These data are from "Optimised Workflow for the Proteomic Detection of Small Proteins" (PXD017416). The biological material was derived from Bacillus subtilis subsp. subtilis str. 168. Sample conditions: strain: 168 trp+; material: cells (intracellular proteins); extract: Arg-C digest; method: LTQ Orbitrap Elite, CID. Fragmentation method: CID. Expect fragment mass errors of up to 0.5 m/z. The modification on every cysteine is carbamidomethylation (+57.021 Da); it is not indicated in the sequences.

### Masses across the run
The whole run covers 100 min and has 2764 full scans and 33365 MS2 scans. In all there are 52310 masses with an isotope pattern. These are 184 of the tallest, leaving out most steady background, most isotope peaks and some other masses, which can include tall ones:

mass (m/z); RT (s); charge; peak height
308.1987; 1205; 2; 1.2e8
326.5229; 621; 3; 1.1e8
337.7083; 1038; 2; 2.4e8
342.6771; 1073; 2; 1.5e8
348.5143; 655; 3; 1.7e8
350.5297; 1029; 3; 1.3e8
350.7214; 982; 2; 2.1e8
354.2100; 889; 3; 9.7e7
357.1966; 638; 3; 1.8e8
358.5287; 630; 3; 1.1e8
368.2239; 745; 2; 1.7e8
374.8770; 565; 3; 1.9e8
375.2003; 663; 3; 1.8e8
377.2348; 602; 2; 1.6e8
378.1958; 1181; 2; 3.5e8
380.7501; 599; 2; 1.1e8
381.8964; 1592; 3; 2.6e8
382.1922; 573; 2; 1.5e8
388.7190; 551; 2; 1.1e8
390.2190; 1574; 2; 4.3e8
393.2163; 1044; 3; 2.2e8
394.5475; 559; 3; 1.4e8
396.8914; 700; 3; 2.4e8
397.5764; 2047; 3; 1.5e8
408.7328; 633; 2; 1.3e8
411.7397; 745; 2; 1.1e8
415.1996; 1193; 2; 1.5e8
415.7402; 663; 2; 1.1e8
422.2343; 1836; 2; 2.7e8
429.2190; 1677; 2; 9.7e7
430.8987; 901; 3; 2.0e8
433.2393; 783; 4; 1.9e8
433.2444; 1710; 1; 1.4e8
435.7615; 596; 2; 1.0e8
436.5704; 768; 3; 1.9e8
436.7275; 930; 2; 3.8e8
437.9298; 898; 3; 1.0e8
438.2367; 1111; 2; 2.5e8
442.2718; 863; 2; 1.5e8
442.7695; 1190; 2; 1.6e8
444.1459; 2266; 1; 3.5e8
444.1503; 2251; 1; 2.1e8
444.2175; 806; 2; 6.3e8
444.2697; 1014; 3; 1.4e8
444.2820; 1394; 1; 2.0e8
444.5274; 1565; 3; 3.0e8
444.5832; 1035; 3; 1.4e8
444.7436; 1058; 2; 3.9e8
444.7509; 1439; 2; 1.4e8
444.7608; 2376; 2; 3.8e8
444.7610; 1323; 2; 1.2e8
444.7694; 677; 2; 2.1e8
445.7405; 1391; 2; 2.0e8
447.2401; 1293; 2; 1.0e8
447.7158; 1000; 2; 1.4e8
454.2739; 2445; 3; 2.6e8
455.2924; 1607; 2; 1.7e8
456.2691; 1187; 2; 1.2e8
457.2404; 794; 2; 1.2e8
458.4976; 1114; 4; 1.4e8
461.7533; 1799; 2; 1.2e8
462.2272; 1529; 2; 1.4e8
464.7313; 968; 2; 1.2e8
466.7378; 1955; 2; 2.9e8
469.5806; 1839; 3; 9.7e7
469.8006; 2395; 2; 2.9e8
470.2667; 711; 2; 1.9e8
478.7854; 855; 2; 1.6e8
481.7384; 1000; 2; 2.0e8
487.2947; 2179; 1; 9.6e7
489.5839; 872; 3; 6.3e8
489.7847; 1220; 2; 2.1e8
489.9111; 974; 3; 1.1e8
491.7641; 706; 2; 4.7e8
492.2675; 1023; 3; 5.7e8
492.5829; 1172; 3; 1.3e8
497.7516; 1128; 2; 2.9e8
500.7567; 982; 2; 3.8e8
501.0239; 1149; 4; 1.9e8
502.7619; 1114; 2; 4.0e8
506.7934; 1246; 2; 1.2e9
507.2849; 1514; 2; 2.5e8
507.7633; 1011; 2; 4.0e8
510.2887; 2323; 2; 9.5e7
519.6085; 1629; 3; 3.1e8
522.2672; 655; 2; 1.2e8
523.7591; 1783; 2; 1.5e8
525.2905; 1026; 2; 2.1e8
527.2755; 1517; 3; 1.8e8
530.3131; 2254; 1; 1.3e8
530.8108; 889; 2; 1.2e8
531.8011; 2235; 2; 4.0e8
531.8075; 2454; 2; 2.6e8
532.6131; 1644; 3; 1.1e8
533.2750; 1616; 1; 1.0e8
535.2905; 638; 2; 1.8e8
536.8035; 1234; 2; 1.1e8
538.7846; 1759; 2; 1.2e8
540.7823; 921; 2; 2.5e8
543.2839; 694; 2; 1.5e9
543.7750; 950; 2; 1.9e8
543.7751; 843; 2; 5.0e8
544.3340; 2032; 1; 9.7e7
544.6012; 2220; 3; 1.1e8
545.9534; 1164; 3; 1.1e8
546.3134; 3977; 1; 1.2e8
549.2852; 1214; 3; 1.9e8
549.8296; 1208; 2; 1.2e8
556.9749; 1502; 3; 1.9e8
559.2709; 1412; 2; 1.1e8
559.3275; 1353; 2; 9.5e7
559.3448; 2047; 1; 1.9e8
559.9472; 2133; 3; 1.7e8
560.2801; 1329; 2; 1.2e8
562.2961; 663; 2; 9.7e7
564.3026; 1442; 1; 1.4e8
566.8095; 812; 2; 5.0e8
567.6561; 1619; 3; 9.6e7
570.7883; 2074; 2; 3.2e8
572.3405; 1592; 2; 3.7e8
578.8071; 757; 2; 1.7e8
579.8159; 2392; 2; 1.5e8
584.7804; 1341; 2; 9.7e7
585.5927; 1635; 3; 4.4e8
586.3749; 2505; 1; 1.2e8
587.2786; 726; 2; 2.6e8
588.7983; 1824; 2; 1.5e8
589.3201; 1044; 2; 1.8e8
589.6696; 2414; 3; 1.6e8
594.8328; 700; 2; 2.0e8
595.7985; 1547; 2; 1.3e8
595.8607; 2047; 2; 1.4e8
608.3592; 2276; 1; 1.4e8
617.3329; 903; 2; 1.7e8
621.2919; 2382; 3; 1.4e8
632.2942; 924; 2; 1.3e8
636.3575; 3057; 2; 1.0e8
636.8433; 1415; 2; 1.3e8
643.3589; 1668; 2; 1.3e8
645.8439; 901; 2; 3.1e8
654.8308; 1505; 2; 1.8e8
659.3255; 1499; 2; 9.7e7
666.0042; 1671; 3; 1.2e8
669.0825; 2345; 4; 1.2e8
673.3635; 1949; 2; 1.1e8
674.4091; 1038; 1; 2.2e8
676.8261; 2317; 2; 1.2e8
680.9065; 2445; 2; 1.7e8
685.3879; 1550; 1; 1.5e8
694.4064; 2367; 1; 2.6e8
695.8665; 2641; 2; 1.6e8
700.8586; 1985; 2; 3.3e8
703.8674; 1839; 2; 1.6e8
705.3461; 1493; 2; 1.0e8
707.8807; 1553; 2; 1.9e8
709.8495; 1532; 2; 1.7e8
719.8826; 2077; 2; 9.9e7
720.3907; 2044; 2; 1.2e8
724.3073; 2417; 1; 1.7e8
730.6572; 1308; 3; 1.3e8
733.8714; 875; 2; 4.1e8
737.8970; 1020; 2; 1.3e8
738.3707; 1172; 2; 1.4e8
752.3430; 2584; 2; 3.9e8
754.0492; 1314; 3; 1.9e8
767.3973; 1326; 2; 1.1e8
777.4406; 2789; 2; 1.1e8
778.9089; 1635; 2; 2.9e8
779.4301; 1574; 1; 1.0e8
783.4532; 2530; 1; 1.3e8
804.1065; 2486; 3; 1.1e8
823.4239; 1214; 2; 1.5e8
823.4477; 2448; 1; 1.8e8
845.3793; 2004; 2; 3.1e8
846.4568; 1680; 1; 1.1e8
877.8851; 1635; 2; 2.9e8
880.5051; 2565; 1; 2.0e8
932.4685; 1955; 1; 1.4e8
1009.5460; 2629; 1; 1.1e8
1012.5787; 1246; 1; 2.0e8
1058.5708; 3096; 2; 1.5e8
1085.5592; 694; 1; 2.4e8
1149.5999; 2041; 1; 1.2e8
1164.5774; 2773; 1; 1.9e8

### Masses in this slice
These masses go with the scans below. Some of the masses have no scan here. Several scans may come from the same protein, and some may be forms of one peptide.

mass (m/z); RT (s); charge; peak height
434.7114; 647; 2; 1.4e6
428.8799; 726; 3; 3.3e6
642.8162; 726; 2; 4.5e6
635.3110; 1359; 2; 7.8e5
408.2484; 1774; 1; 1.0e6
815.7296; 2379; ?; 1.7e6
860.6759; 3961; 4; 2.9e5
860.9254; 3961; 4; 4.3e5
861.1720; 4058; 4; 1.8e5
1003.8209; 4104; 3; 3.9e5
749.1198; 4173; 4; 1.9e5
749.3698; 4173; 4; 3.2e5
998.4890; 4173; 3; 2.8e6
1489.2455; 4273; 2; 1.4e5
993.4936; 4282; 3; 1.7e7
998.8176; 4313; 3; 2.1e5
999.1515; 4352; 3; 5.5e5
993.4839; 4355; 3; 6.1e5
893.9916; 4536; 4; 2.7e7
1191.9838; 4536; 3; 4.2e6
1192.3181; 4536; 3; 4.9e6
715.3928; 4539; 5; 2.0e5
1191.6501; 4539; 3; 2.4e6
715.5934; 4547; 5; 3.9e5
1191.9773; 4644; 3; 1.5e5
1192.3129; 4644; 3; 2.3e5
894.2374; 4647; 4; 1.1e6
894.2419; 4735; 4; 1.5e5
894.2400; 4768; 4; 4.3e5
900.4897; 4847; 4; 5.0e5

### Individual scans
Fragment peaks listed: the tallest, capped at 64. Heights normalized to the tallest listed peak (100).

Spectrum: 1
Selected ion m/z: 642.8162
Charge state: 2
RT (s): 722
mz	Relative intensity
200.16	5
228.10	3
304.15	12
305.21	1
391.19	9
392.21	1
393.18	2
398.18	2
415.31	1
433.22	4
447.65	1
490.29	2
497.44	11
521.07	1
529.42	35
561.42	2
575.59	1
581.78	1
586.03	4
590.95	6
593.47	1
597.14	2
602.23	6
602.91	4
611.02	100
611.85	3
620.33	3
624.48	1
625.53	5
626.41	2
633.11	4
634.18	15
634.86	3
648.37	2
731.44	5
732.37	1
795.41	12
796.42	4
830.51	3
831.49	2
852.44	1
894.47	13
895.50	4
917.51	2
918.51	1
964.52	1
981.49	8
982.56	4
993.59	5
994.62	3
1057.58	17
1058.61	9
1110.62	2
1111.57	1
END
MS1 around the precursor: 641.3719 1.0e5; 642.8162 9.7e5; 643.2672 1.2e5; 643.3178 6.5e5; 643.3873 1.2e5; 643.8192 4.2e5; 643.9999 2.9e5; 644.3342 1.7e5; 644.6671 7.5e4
Proposed sequence: NIYVM[+15.9949]SKEER
Certainty: almost certain
Protein: Glutamine synthetase (glnA, P12425)
Annotated peaks: y8^2 (529.42); y8 (1057.58); y7 (894.47); y2 (304.15); y6 (795.41); b3 (391.19); y8+i (1058.61); b8 (981.49); a2 (200.16); y7+i (895.50); y9^2 (586.03); b8+i (982.56); y3 (433.22); y6+i (796.42); b5-17 (620.33); b2 (228.10); y5 (648.37); b3+i (392.21); b7 (852.44)

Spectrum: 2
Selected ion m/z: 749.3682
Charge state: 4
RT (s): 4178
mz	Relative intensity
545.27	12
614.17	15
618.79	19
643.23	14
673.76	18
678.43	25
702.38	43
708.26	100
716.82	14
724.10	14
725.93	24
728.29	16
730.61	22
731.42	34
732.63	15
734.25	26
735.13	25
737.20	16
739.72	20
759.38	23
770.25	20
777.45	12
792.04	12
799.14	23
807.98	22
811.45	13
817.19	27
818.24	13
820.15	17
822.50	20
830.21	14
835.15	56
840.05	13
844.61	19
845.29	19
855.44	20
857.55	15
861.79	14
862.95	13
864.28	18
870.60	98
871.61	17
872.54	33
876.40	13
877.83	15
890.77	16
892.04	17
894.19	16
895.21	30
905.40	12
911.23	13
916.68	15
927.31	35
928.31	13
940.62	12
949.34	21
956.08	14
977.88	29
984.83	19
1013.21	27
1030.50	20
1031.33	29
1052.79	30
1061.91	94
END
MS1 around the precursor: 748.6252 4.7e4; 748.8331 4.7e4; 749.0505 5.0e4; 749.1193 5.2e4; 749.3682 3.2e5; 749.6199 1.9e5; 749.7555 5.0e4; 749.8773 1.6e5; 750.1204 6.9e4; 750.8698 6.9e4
Proposed sequence: MENGIVDLPATLAEALEEFKSNEVM[+15.9949]VK selected as M+1
Certainty: about even
Could also be: MENGIVDLPATLAEALEEFKSN[+0.9840]EVM[+15.9949]VK (less likely); MEN[+0.9840]GIVDLPATLAEALEEFKSNEVM[+15.9949]VK (less likely)
The extra dalton could be deamidation or an isotope peak.
Protein: Glutamine synthetase (glnA, P12425)
Annotated peaks, taking the likeliest candidate: y19^3 (708.26); y15^2 (870.60); y19^2 (1061.91); y14^2 (835.15); y16^2 (927.31); b8 (872.54); y18^2 (1013.21); b7 (759.38); y7 (822.50); b16^2 (820.15); b5 (545.27)

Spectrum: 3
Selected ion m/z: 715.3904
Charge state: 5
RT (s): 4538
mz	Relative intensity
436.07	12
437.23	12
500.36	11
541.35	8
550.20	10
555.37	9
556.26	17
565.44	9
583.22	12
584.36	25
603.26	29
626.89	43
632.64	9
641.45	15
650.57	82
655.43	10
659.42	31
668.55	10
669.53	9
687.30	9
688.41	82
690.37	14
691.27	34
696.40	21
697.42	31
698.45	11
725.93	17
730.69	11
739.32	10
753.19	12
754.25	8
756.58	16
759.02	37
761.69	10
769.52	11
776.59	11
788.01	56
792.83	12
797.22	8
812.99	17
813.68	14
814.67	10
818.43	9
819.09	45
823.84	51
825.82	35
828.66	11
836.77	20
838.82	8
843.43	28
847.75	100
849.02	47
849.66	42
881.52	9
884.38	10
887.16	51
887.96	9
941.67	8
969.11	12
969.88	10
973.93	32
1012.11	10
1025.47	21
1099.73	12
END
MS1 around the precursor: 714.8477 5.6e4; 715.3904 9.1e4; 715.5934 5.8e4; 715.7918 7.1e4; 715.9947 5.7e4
Proposed sequence: SVDPAANPYLALSVLLAAGLDGIKNKLEAPAPIDR
Certainty: almost certain
Protein: Glutamine synthetase (glnA, P12425)
Annotated peaks: y19^3 or b13^2 (650.57); y20^3 (688.41); y23^3 (788.01); y26^3 (887.16); y15^2 (819.09); y18^3 (626.89); y22^3 (759.02); y24^3 (825.82); y28^3 (973.93); b11 (1099.73); b20^2 (969.11); y4 (500.36); b7 (655.43); y6 (668.55); y7 (739.32); b6 (541.35)

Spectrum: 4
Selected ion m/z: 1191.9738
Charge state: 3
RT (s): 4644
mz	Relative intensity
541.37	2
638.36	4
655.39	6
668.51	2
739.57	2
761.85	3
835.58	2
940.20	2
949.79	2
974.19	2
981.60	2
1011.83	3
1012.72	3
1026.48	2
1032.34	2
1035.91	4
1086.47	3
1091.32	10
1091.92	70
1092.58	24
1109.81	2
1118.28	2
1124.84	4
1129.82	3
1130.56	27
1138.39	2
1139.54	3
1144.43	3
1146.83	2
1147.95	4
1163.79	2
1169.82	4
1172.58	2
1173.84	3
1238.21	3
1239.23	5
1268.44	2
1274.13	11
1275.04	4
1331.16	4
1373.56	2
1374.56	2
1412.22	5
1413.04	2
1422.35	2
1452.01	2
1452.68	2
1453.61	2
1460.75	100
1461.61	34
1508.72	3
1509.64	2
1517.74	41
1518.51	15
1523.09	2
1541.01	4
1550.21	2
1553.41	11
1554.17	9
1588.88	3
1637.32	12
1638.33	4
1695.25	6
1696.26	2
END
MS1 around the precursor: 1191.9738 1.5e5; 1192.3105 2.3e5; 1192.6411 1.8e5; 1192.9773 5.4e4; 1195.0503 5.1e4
Proposed sequence: SVDPAANPYLALSVLLAAGLDGIKN[+0.9840]KLEAPAPIDR
Certainty: highly likely
Protein: Glutamine synthetase (glnA, P12425)
Annotated peaks: y28^2 (1460.75); y32^3 (1091.92); y29^2 (1517.74); y10-17 (1092.58); y32^2 (1637.32); y25^2 (1274.13); b7 (655.39); b7-17 (638.36); y24^2 (1238.21); y14^2 (761.85); y22^2 (1138.39)

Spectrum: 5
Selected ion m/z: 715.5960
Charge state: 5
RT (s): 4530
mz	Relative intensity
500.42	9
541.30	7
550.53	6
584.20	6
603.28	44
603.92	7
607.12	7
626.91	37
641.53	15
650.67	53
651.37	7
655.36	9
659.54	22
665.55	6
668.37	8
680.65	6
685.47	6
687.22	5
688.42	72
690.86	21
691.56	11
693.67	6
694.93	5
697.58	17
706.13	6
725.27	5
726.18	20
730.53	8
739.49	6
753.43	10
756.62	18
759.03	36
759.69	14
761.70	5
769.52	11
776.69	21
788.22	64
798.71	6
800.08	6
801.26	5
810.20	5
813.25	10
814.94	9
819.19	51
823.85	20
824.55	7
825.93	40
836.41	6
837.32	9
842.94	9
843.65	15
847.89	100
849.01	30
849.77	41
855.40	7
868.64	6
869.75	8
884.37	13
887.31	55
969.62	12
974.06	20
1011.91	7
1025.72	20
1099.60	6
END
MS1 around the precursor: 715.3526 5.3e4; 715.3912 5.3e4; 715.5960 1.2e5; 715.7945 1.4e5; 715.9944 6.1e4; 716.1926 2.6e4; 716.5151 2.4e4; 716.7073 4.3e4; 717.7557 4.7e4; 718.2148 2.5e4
Proposed sequence: SVDPAAN[+0.9840]PYLALSVLLAAGLDGIKNKLEAPAPIDR
Certainty: about even
Could also be: SVDPAANPYLALSVLLAAGLDGIKNKLEAPAPIDR selected as M+1 (less likely); SVDPAANPYLALSVLLAAGLDGIKN[+0.9840]KLEAPAPIDR (less likely)
Protein: Glutamine synthetase (glnA, P12425), if the peptide is right
Annotated peaks, taking the likeliest candidate: y20^3 (688.42); y23^3 (788.22); y19^3 (650.67); y15^2 (819.19); y17^3 (603.28); y24^3 (825.93); y18^3 (626.91); y22^3 (759.03); b31^3 (1025.72); b18^2 (884.37); b20^2 or b29^3 (969.62); b8 (753.43); y4 (500.42); y6 (668.37); b6 (541.30); y7 (739.49); y8 (868.64)

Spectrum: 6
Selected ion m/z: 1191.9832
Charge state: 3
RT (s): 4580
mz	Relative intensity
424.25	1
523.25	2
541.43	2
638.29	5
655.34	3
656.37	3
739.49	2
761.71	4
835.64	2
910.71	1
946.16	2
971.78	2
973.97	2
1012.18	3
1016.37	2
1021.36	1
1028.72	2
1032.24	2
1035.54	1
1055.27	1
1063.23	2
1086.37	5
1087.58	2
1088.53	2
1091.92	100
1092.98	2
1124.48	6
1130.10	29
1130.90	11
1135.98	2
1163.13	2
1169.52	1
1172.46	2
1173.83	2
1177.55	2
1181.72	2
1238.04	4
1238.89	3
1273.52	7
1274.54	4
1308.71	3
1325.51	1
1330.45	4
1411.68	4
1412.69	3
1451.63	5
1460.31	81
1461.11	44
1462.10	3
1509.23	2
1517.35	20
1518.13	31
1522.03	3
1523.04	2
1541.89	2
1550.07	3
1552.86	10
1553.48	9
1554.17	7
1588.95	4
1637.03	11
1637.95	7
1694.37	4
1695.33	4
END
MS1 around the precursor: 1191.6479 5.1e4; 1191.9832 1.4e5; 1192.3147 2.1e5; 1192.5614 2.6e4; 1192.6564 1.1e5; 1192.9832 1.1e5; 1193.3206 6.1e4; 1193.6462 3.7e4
The same precursor as scan 4. Shared peaks include scan 4's b7, y28^2, y29^2, y32^2 and y32^3.
Proposed sequence: SVDPAANPYLALSVLLAAGLDGIKN[+0.9840]KLEAPAPIDR
Certainty: more likely than not
Protein: Glutamine synthetase (glnA, P12425), if the peptide is right
Annotated peaks: y32^3 (1091.92); y28^2 (1460.31); y33^3 (1130.10); y29^2 (1517.35); y32^2 (1637.03); y30^2 (1552.86); b7-17 (638.29); y27^2 (1411.68); y33^2 (1694.37); y26^2 (1330.45); b7 (655.34); y29^3 (1012.18); y28^3 (973.97); b6 (541.43); y7 (739.49); y20^2 (1032.24)

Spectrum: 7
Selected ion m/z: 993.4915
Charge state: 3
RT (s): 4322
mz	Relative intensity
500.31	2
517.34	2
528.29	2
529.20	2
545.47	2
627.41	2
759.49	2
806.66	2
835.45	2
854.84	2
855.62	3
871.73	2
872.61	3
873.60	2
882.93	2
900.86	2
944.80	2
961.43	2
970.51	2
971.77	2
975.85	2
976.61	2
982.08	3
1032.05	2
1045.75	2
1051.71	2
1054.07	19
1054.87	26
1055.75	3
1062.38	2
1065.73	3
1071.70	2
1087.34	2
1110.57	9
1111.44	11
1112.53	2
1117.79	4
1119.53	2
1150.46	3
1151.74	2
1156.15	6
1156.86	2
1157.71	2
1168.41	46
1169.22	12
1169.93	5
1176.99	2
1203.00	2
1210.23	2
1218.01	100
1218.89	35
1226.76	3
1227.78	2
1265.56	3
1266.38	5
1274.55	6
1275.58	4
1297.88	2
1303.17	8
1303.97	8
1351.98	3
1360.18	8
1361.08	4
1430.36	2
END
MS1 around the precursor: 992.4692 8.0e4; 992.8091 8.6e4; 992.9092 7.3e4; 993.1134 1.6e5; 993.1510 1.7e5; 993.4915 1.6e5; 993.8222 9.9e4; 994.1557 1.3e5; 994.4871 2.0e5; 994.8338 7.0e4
Proposed sequence: MENGIVDLPATLAEALEEFKSN[+0.9840]EVMVK
Certainty: less likely
Protein: Glutamine synthetase (glnA, P12425), if the peptide is right
Annotated peaks: y22^2 (1218.01); y21^2 (1168.41); y19^2 (1054.07); y20^2 (1110.57); b8 (872.61)

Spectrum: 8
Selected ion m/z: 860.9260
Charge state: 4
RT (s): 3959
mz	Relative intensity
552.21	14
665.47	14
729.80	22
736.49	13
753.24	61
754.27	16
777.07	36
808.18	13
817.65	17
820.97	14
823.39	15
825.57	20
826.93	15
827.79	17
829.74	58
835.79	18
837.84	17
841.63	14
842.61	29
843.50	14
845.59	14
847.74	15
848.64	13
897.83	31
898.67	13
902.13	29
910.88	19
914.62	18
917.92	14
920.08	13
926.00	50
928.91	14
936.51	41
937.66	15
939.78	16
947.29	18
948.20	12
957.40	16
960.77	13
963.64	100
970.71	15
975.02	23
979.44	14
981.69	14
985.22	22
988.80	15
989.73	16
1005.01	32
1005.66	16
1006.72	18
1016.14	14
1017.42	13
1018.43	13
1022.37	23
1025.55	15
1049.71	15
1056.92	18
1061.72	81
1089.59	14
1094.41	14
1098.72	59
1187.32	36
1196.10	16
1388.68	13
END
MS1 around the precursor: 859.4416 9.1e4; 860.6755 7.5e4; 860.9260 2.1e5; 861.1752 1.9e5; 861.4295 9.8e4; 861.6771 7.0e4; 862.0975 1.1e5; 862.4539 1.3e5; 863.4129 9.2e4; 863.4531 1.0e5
Proposed sequence: NIYVMSKEERMENGIVDLPATLAEALEEFK selected as M+1
Certainty: more likely than not
Could also be: NIYVMSKEERMEN[+0.9840]GIVDLPATLAEALEEFK (less likely); N[+0.9840]IYVMSKEERMENGIVDLPATLAEALEEFK (less likely)
The extra dalton could be deamidation or an isotope peak.
Protein: Glutamine synthetase (glnA, P12425)
Annotated peaks, taking the likeliest candidate: b26^3 (963.64); b18^2 (1061.72); b29^3 (1098.72); b25^3 (926.00); y8 (936.51); b21-18^2 (1187.32); b17^2 (1005.01); b15^2 (897.83); b21^2 (1196.10); y8+i (937.66); y9 or b28^3 (1049.71); y15^2 (823.39); y5 (665.47); y4 (552.21); b14^2 (841.63); b9 (1094.41); y27^3 (1017.42); y6 (736.49)

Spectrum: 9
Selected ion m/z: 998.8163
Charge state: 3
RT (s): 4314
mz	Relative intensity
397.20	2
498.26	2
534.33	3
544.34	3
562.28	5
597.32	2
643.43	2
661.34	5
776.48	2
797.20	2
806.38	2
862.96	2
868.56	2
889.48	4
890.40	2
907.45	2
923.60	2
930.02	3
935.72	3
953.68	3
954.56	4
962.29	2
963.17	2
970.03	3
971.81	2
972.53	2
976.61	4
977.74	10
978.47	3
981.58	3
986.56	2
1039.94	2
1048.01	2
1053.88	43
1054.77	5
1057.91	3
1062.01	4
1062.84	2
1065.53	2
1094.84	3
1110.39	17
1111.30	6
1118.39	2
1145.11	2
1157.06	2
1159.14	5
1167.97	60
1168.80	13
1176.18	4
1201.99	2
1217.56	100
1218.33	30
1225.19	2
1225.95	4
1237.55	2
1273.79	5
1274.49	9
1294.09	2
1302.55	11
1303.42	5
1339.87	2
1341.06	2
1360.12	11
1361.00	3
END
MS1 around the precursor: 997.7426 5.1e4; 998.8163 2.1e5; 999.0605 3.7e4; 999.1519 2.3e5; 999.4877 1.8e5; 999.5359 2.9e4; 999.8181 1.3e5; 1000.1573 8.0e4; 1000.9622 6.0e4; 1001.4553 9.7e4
Proposed sequence: M[+15.9949]EN[+0.9840]GIVDLPATLAEALEEFKSNEVMVK
Certainty: more likely than not
Protein: Glutamine synthetase (glnA, P12425), if the peptide is right
Annotated peaks: y22^2 (1217.56); y21^2 (1167.97); y19^2 (1053.88); y20^2 (1110.39); y24^2 (1302.55); y25^2 (1360.12); y23^2 (1273.79); b6 (661.34); b5 (562.28); b8 (889.48); b5-18 (544.34); b9 (986.56); b8+i (890.40); b7 (776.48)

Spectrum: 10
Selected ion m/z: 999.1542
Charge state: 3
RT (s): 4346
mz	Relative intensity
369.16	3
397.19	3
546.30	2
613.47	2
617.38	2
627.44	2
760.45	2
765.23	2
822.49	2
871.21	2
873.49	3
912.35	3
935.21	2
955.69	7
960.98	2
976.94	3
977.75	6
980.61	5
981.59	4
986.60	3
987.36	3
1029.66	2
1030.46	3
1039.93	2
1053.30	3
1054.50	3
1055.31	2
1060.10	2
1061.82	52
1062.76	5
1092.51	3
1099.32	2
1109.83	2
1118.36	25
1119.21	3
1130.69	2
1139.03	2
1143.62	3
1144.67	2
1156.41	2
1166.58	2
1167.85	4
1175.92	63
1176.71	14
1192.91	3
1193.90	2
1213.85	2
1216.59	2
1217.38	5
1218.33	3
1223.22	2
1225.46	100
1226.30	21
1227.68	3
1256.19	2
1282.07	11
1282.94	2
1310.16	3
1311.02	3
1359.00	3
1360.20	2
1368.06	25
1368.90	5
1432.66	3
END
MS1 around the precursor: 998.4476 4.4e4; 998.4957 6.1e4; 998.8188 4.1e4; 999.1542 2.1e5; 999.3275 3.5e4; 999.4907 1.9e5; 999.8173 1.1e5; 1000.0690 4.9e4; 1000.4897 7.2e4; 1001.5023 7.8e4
Proposed sequence: MEN[+0.9840]GIVDLPATLAEALEEFKSN[+0.9840]EVM[+15.9949]VK
Certainty: more likely than not
Could also be: MEN[+0.9840]GIVDLPATLAEALEEFKSNEVM[+15.9949]VK selected as M+1 (less likely)
The extra dalton could be deamidation or an isotope peak.
Protein: Glutamine synthetase (glnA, P12425)
Annotated peaks, taking the likeliest candidate: y22^2 (1225.46); y21^2 (1175.92); y19^2 (1061.82); y25^2 (1368.06); y20^2 (1118.36); y23^2 (1282.07); b8 (873.49); y24^2 (1311.02); y10 (1227.68); y26^2 (1432.66)

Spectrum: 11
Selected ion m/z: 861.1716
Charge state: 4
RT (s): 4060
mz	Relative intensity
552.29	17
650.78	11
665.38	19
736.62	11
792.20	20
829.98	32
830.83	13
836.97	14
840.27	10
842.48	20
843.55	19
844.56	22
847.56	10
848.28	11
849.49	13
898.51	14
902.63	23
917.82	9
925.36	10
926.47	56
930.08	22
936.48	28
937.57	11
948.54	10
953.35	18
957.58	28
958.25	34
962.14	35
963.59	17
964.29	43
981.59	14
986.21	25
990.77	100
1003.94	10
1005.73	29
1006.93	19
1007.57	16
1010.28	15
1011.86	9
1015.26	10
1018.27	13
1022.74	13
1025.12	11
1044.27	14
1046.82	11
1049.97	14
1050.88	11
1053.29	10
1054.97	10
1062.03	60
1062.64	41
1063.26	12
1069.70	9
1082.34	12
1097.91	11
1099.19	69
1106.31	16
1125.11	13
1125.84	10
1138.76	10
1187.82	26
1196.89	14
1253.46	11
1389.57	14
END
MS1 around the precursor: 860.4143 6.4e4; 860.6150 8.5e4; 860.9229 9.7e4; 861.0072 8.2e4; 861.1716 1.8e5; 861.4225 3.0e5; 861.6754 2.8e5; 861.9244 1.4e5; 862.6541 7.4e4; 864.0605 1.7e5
Proposed sequence: N[+0.9840]IYVMSKEERMEN[+0.9840]GIVDLPATLAEALEEFK
Certainty: more likely than not
Could also be: NIYVMSKEERMEN[+0.9840]GIVDLPATLAEALEEFK selected as M+1 (less likely)
The extra dalton could be deamidation or an isotope peak.
Protein: Glutamine synthetase (glnA, P12425), if the peptide is right
Annotated peaks, taking the likeliest candidate: b29^3 (1099.19); b25^3 (926.47); b26^3 (964.29); b18^2 (1062.64); y8 (936.48); b14^2 (842.48); y5 (665.38); y4 (552.29); b25^2 (1389.57); y8+i (937.57); b16^2 or b8-18 (948.54)

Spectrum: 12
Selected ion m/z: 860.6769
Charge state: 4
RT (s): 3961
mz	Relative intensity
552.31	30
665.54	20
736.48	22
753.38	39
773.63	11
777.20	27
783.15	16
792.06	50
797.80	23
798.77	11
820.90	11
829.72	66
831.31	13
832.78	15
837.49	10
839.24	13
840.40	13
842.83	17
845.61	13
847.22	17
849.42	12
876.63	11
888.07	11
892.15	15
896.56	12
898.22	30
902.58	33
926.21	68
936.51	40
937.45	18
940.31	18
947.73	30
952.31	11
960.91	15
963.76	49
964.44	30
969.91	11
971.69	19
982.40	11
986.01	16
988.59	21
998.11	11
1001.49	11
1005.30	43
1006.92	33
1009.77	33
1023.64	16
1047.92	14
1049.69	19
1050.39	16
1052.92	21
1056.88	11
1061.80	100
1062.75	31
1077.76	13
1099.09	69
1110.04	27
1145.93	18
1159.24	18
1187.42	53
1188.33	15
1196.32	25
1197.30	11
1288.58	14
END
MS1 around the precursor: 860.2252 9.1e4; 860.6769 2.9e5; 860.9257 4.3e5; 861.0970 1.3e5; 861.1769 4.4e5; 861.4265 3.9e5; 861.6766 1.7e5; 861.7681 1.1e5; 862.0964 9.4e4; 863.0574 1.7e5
Proposed sequence: NIYVMSKEERMENGIVDLPATLAEALEEFK
Certainty: almost certain
Protein: Glutamine synthetase (glnA, P12425)
Annotated peaks: b18^2 (1061.80); b25^3 (926.21); b26^3 (963.76); b17^2 (1005.30); y8 (936.51); b27^3 (1006.92); b24^3 (902.58); y4 (552.31); b15^2 (898.22); b16^2 (947.73); b19^2 (1110.04); b21^2 (1196.32); y6 (736.48); y5 (665.54); y8+i (937.45); b20^2 (1145.93); b23^2 (1288.58)

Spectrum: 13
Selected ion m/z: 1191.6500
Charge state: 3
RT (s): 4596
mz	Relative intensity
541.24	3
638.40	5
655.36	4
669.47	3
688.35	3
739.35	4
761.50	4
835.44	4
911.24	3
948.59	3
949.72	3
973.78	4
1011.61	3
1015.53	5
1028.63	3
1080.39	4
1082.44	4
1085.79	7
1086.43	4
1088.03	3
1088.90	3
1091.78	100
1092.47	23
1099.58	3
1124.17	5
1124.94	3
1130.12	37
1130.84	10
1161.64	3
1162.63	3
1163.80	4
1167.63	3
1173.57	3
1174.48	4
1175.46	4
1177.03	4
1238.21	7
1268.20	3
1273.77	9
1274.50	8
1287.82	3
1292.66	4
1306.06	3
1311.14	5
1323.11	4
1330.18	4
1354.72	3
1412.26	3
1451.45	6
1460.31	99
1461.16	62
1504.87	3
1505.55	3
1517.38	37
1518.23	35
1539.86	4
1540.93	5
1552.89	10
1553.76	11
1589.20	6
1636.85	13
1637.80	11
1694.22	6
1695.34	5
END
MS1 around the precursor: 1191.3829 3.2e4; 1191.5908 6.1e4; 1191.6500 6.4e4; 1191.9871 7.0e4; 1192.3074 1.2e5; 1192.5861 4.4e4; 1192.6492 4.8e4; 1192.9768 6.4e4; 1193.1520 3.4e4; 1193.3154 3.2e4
Same neutral mass as scan 3, in a different charge state. The peaks in common include that scan's b6, b7, b11 and y7.
Proposed sequence: SVDPAANPYLALSVLLAAGLDGIKNKLEAPAPIDR
Certainty: highly likely
Protein: Glutamine synthetase (glnA, P12425)
Annotated peaks: y32^3 (1091.78); y28^2 (1460.31); y33^3 (1130.12); y10-17 (1092.47); y15 (1636.85); y15+i (1637.80); y33^2 (1694.22); b7 (655.36); y7 (739.35); y14-17 (1504.87); b10 (1028.63); b11 (1099.58); b6 (541.24)

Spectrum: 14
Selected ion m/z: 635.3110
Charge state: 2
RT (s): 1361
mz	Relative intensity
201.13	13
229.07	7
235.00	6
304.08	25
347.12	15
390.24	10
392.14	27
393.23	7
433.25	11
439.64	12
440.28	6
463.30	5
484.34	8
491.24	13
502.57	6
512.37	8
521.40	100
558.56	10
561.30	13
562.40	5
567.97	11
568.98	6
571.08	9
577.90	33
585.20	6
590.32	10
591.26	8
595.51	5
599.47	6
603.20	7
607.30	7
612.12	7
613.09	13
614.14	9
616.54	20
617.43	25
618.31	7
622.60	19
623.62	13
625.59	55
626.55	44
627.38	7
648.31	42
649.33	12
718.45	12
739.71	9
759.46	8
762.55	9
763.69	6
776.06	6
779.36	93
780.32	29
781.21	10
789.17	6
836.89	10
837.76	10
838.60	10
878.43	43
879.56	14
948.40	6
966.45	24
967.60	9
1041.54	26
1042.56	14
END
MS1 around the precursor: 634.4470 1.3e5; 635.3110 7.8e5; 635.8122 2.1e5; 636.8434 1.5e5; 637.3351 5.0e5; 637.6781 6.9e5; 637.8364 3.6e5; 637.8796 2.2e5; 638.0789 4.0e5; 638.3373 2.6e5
Relative to scan 1, the neutral mass is about 15.01 Da lighter. The peaks in common include that scan's y2, y3 and y5. Moved by the same mass: that scan's b8 to 966.45.
Proposed sequence: N[+0.9840]IYVMSKEER
Certainty: almost certain
Protein: Glutamine synthetase (glnA, P12425)
Annotated peaks: y8^2 (521.40); y6 (779.36); y7 (878.43); y5 (648.31); y9^2 (577.90); y6+i (780.32); b3 (392.14); y8 (1041.54); y2 (304.08); b8 (966.45); y8+i (1042.56); y7+i (879.56); b4 (491.24); y4 (561.30); a2 (201.13); y5+i (649.33); y7^2 (439.64); y3 (433.25); y6^2 (390.24); b8+i (967.60); y8-18^2 (512.37); b2 (229.07); b3+i (393.23); b8-18 (948.40); y4+i (562.40); a4 (463.30)

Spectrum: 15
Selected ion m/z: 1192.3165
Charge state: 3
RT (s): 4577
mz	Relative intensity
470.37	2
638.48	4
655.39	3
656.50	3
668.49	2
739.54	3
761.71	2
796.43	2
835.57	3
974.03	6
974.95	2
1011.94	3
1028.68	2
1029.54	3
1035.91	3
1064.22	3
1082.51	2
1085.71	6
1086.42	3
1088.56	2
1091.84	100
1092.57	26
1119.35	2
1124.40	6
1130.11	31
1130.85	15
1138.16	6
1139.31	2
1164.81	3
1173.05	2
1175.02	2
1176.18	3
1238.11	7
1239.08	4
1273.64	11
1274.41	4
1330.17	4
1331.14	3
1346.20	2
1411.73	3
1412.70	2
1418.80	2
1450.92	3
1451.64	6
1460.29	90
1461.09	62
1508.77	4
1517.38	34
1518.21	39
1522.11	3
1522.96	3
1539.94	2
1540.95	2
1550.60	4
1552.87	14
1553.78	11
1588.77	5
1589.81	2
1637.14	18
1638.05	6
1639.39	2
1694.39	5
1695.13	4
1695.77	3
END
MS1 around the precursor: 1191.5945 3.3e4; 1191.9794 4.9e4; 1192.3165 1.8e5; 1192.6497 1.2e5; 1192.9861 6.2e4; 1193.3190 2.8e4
Proposed sequence: SVDPAANPYLALSVLLAAGLDGIKN[+0.9840]KLEAPAPIDR selected as M+1
Certainty: more likely than not
Could also be: SVDPAAN[+0.9840]PYLALSVLLAAGLDGIKN[+0.9840]KLEAPAPIDR (less likely)
The extra dalton could be deamidation or an isotope peak.
Protein: Glutamine synthetase (glnA, P12425)
Annotated peaks, taking the likeliest candidate: y32^3 (1091.84); y28^2 (1460.29); y29^2 (1517.38); y33^3 (1130.11); y10-17 (1092.57); y32^2 (1637.14); y30^2 (1552.87); y25^2 (1273.64); y22^2 (1138.16); y33^2 (1694.39); y7 (739.54); b7 (655.39); b17 (1695.77); y27^2 (1411.73); y21^2 (1088.56); b5 (470.37); b10 (1028.68); y6 (668.49); b11-17 (1082.51)

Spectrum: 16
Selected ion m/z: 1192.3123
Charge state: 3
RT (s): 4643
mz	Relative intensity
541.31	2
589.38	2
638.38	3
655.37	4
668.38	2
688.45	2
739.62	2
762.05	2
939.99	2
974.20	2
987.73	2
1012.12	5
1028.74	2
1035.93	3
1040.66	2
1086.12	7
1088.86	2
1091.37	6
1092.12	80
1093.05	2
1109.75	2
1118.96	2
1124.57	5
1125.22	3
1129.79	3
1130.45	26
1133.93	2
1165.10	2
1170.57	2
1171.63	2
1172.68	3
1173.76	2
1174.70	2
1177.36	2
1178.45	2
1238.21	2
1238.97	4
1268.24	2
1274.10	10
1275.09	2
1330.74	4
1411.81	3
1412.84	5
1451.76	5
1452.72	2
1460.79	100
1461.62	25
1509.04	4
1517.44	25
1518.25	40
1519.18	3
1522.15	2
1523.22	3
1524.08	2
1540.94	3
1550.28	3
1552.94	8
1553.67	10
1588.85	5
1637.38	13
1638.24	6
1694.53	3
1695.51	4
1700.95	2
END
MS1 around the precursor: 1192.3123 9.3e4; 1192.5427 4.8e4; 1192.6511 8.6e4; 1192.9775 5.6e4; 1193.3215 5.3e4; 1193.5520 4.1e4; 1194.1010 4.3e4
Proposed sequence: SVDPAANPYLALSVLLAAGLDGIKN[+0.9840]KLEAPAPIDR selected as M+1
Certainty: about even
Could also be: SVDPAAN[+0.9840]PYLALSVLLAAGLDGIKN[+0.9840]KLEAPAPIDR (less likely)
The extra dalton could be deamidation or an isotope peak.
Protein: Glutamine synthetase (glnA, P12425), if the peptide is right
Annotated peaks, taking the likeliest candidate: y28^2 (1460.79); y33^3 (1130.45); y29^2 (1517.44); y32^2 (1637.38); y25^2 (1274.10); y30^2 (1552.94); y29^3 (1012.12); b7 (655.37); y33^2 (1694.53); b7-17 (638.38); y27^2 (1411.81); y24^2 (1238.21); y7 (739.62); b6 (541.31); y14^2 (762.05)

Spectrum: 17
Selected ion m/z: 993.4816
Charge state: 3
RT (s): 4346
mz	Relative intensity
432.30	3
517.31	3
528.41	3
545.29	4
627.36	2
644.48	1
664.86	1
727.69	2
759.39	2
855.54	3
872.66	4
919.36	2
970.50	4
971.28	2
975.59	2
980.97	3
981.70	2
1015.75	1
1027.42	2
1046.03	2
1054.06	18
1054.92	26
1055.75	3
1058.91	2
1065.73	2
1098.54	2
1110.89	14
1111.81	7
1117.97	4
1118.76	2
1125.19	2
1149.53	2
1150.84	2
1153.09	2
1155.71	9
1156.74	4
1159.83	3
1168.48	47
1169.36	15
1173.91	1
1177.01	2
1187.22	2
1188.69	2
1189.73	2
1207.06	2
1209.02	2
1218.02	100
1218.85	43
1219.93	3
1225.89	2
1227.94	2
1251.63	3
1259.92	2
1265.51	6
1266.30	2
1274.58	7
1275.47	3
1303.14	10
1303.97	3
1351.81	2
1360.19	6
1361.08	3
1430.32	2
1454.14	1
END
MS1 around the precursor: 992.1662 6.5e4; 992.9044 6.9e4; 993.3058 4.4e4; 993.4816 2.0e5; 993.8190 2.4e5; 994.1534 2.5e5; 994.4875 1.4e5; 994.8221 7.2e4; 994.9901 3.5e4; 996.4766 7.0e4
Proposed sequence: MENGIVDLPATLAEALEEFKSN[+0.9840]EVMVK
Certainty: about even
Protein: Glutamine synthetase (glnA, P12425), if the peptide is right
Annotated peaks: y22^2 (1218.02); y21^2 (1168.48); y19^2 (1054.06); y20^2 (1110.89); y24^2 (1303.14); y23^2 (1274.58); b8 (872.66); b5 (545.29); b5-17 (528.41); b8-17 (855.54); b4 (432.30); a5 (517.31); b6-17 (627.36); y9-17 (1065.73)

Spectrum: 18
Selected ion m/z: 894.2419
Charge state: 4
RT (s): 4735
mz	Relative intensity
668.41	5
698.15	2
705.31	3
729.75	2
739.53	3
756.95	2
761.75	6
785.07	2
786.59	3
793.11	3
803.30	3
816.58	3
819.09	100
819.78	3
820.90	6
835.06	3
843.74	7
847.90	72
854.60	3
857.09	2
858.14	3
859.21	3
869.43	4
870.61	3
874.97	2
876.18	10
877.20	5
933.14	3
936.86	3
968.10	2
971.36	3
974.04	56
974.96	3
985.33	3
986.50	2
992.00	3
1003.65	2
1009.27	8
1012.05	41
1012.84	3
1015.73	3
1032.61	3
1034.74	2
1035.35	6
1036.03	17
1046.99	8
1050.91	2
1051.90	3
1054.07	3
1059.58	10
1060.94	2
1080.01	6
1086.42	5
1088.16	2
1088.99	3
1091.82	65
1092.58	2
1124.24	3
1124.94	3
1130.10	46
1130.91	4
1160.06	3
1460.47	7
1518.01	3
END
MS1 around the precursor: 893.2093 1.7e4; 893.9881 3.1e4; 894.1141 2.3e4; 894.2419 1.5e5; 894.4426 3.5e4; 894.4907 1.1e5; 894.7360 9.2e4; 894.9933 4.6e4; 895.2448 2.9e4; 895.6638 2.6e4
Proposed sequence: SVDPAANPYLALSVLLAAGLDGIKNKLEAPAPIDR selected as M+1
Certainty: less likely
Could also be: SVDPAAN[+0.9840]PYLALSVLLAAGLDGIKNKLEAPAPIDR (less likely)
Protein: Glutamine synthetase (glnA, P12425), if the peptide is right
Annotated peaks, taking the likeliest candidate: y15^2 (819.09); y28^3 (974.04); y33^3 (1130.10); y29^3 (1012.05); y6 (668.41); y7 (739.53); y21^2 (1088.16)

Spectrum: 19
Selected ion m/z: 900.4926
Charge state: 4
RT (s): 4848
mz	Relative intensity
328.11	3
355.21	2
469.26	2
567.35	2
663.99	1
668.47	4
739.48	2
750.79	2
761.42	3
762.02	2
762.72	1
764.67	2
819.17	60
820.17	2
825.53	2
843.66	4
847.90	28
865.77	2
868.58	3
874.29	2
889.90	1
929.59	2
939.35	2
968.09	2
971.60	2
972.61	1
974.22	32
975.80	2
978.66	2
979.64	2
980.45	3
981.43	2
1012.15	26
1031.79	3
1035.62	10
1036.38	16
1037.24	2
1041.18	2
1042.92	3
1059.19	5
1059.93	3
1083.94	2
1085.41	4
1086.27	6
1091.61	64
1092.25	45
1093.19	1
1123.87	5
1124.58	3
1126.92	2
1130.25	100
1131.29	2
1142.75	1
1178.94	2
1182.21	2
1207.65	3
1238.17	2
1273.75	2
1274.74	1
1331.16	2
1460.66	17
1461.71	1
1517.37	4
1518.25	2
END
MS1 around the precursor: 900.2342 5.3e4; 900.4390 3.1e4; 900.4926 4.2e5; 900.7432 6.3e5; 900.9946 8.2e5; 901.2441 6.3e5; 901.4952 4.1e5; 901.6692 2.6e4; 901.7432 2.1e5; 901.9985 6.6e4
Proposed sequence: [+26.0157]-SVDPAANPYLALSVLLAAGLDGIKNKLEAPAPIDR
Certainty: less likely
Protein: Glutamine synthetase (glnA, P12425), if the peptide is right
Annotated peaks: y32^3 (1091.61); y15^2 (819.17); b10-18 (1036.38); y30^3 (1035.62); y6 (668.47); y8 (868.58); y20^2 (1031.79); b3 (328.11); b6 (567.35); y7 (739.48); b10-18+i (1037.24)

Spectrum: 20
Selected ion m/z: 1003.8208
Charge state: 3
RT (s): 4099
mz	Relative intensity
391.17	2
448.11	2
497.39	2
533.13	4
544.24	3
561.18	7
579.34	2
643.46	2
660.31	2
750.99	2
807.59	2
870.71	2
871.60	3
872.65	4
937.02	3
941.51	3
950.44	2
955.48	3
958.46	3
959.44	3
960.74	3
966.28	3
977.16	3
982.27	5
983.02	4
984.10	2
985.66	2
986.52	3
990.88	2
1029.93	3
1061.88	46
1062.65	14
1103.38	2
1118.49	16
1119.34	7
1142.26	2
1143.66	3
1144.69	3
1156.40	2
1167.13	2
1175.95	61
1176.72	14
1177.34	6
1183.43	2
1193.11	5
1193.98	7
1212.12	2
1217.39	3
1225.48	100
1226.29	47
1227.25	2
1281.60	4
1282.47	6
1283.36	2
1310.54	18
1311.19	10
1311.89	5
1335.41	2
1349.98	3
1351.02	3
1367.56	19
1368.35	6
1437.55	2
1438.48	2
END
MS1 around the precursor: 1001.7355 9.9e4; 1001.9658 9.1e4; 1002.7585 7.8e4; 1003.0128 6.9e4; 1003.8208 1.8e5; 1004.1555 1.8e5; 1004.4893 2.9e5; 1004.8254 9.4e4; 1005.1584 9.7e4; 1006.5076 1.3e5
Proposed sequence: M[+15.9949]ENGIVDLPATLAEALEEFKSNEVM[+15.9949]VK
Certainty: highly likely
Protein: Glutamine synthetase (glnA, P12425)
Annotated peaks: y22^2 (1225.48); y21^2 (1175.95); y19^2 (1061.88); y25^2 (1367.56); y24^2 (1310.54); y20^2 (1118.49); b5 (561.18); y23^2 (1281.60); b5-17 (544.24); y8 (950.44); b9 (985.66); y15^2 (870.71); b4 (448.11); b3 (391.17); b6 (660.31)

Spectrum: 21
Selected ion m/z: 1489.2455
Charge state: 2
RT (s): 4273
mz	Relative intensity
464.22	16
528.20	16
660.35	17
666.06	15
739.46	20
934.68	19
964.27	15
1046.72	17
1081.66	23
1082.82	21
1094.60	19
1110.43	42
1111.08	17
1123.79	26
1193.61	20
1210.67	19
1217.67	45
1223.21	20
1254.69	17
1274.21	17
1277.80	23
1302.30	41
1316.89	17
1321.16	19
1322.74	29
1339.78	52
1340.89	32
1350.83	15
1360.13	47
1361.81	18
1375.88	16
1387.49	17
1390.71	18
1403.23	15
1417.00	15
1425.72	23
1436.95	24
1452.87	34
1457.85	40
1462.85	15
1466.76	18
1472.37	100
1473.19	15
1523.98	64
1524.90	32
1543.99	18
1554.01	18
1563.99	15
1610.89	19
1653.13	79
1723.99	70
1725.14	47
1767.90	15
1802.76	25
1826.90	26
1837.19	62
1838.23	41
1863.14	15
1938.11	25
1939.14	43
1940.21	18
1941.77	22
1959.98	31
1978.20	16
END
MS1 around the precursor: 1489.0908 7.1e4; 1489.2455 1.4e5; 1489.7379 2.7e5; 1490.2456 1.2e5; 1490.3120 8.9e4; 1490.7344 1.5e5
Proposed sequence: MENGIVDLPATLAEALEEFKSNEVMVK
Certainty: highly likely
Protein: Glutamine synthetase (glnA, P12425)
Annotated peaks: y14 (1653.13); y15 (1723.99); y13 (1523.98); y16 (1837.19); y11 (1339.78); y15+i (1725.14); y20^2 (1110.43); y24^2 (1302.30); y16+i (1838.23); y12 (1452.87); y13+i (1524.90); y11+i (1340.89); y11-17 (1322.74); b11-18 (1123.79); y17 (1938.11); y9 (1081.66); y10-17 (1193.61); y8 (934.68); y10 (1210.67); b12 (1254.69); b5-17 (528.20); b17 (1767.90)

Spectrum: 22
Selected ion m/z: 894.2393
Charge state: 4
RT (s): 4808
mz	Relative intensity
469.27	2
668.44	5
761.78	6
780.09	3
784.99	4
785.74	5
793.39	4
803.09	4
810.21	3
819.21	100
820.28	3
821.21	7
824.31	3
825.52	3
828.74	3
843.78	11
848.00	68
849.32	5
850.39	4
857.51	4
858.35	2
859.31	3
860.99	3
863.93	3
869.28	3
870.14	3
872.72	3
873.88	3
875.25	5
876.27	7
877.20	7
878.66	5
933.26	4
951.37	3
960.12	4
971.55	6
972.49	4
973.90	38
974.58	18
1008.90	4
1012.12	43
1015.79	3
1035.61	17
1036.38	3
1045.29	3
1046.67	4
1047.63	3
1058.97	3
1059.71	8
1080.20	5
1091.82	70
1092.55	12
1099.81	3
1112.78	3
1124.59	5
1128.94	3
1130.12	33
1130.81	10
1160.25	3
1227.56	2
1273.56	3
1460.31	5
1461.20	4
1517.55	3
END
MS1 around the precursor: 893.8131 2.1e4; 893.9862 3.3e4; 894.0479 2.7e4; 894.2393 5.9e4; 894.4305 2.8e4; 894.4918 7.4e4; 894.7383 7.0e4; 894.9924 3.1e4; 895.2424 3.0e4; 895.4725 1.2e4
Proposed sequence: SVDPAANPYLALSVLLAAGLDGIKN[+0.9840]KLEAPAPIDR
Certainty: less likely
Could also be: SVDPAAN[+0.9840]PYLALSVLLAAGLDGIKNKLEAPAPIDR (less likely)
Positional isomers that this scan does not fully resolve.
Protein: Glutamine synthetase (glnA, P12425), if the peptide is right
Annotated peaks, taking the likeliest candidate: y32^3 (1091.82); b17^2 (848.00); y29^3 (1012.12); y28^3 (973.90); y33^3 (1130.12); y30^3 (1035.61); y10-17 (1092.55); y25-18^3 (843.78); y31^3 (1059.71); y6 (668.44); y28^2 (1460.31); y29^2 (1517.55)

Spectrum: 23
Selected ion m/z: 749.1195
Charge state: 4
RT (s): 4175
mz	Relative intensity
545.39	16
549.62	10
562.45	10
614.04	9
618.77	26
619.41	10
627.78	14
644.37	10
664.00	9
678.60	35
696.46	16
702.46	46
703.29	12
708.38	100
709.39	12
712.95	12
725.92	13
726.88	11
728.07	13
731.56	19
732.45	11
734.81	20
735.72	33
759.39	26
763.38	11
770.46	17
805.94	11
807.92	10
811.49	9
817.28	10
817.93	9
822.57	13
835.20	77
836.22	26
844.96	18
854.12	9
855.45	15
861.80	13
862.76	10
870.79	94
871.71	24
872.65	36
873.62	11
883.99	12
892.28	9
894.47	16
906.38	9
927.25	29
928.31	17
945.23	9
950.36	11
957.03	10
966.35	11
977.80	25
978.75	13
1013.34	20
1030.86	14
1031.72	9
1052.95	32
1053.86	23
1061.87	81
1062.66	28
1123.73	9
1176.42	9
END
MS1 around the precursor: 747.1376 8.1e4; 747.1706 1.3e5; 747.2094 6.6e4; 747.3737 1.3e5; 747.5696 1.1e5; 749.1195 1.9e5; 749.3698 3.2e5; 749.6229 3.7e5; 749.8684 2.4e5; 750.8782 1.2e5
Relative to scan 20, this peptide measures about 15.99 Da lighter. Shared peaks include that scan's y15^2 and y19^2. Moved by the same mass: that scan's b5 to 545.39, b6 to 644.37.
Proposed sequence: MENGIVDLPATLAEALEEFKSNEVM[+15.9949]VK
Certainty: almost certain
Protein: Glutamine synthetase (glnA, P12425)
Annotated peaks: y19^3 (708.38); y15^2 (870.79); y19^2 (1061.87); y14^2 (835.20); b8 (872.65); y11^2 (678.60); y6 (735.72); y16^2 (927.25); b7 (759.39); y17^2 (977.80); y18^2 (1013.34); y13^2 (770.46); b5 (545.39); y7 (822.57); b14^2 (728.07); b8+i (873.62); b6 (644.37); b11-18 (1123.73)

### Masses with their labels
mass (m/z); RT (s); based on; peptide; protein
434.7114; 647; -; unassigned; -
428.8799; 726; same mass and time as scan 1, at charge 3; NIYVM[+15.9949]SKEER; glnA
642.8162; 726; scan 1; NIYVM[+15.9949]SKEER; glnA
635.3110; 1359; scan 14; N[+0.9840]IYVMSKEER; glnA
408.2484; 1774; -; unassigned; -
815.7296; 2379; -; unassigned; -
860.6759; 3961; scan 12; NIYVMSKEERMENGIVDLPATLAEALEEFK; glnA
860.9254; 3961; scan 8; NIYVMSKEERMENGIVDLPATLAEALEEFK selected as M+1 (uncertain); glnA
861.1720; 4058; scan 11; N[+0.9840]IYVMSKEERMEN[+0.9840]GIVDLPATLAEALEEFK (uncertain); glnA, if the peptide is right
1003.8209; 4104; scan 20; M[+15.9949]ENGIVDLPATLAEALEEFKSNEVM[+15.9949]VK; glnA
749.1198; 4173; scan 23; MENGIVDLPATLAEALEEFKSNEVM[+15.9949]VK; glnA
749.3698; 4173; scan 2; MENGIVDLPATLAEALEEFKSNEVM[+15.9949]VK selected as M+1 (uncertain); glnA
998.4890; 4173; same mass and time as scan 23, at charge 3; MENGIVDLPATLAEALEEFKSNEVM[+15.9949]VK; glnA
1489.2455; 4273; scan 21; MENGIVDLPATLAEALEEFKSNEVMVK; glnA
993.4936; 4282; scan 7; MENGIVDLPATLAEALEEFKSN[+0.9840]EVMVK (only a guess); glnA, if the peptide is right
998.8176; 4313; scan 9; M[+15.9949]EN[+0.9840]GIVDLPATLAEALEEFKSNEVMVK (uncertain); glnA, if the peptide is right
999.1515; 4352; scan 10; MEN[+0.9840]GIVDLPATLAEALEEFKSN[+0.9840]EVM[+15.9949]VK (uncertain); glnA
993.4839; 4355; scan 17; MENGIVDLPATLAEALEEFKSN[+0.9840]EVMVK (uncertain); glnA, if the peptide is right
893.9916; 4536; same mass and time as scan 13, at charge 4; SVDPAANPYLALSVLLAAGLDGIKNKLEAPAPIDR; glnA
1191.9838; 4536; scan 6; SVDPAANPYLALSVLLAAGLDGIKN[+0.9840]KLEAPAPIDR (uncertain); glnA, if the peptide is right
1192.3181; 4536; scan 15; SVDPAANPYLALSVLLAAGLDGIKN[+0.9840]KLEAPAPIDR selected as M+1 (uncertain); glnA
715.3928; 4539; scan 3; SVDPAANPYLALSVLLAAGLDGIKNKLEAPAPIDR; glnA
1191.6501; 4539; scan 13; SVDPAANPYLALSVLLAAGLDGIKNKLEAPAPIDR; glnA
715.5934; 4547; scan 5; SVDPAAN[+0.9840]PYLALSVLLAAGLDGIKNKLEAPAPIDR (only a guess); glnA, if the peptide is right
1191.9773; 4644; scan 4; SVDPAANPYLALSVLLAAGLDGIKN[+0.9840]KLEAPAPIDR; glnA
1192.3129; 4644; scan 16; SVDPAANPYLALSVLLAAGLDGIKN[+0.9840]KLEAPAPIDR selected as M+1 (only a guess); glnA, if the peptide is right
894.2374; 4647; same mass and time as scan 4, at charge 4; SVDPAANPYLALSVLLAAGLDGIKN[+0.9840]KLEAPAPIDR; glnA
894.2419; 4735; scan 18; SVDPAANPYLALSVLLAAGLDGIKNKLEAPAPIDR selected as M+1 (only a guess); glnA, if the peptide is right
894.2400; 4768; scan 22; SVDPAANPYLALSVLLAAGLDGIKN[+0.9840]KLEAPAPIDR (only a guess); glnA, if the peptide is right
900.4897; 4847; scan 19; [+26.0157]-SVDPAANPYLALSVLLAAGLDGIKNKLEAPAPIDR (only a guess); glnA, if the peptide is right

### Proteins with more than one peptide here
- Scans 1, 2, 3, 4, 8, 10, 12, 13, 14, 15, 20, 21 and 23: 4 peptides of Glutamine synthetase (glnA, P12425). These scans cover residues 336-407 of its 444 residues. Scans 5, 6, 7, 9, 11, 16, 17, 18, 19 and 22 may belong here too.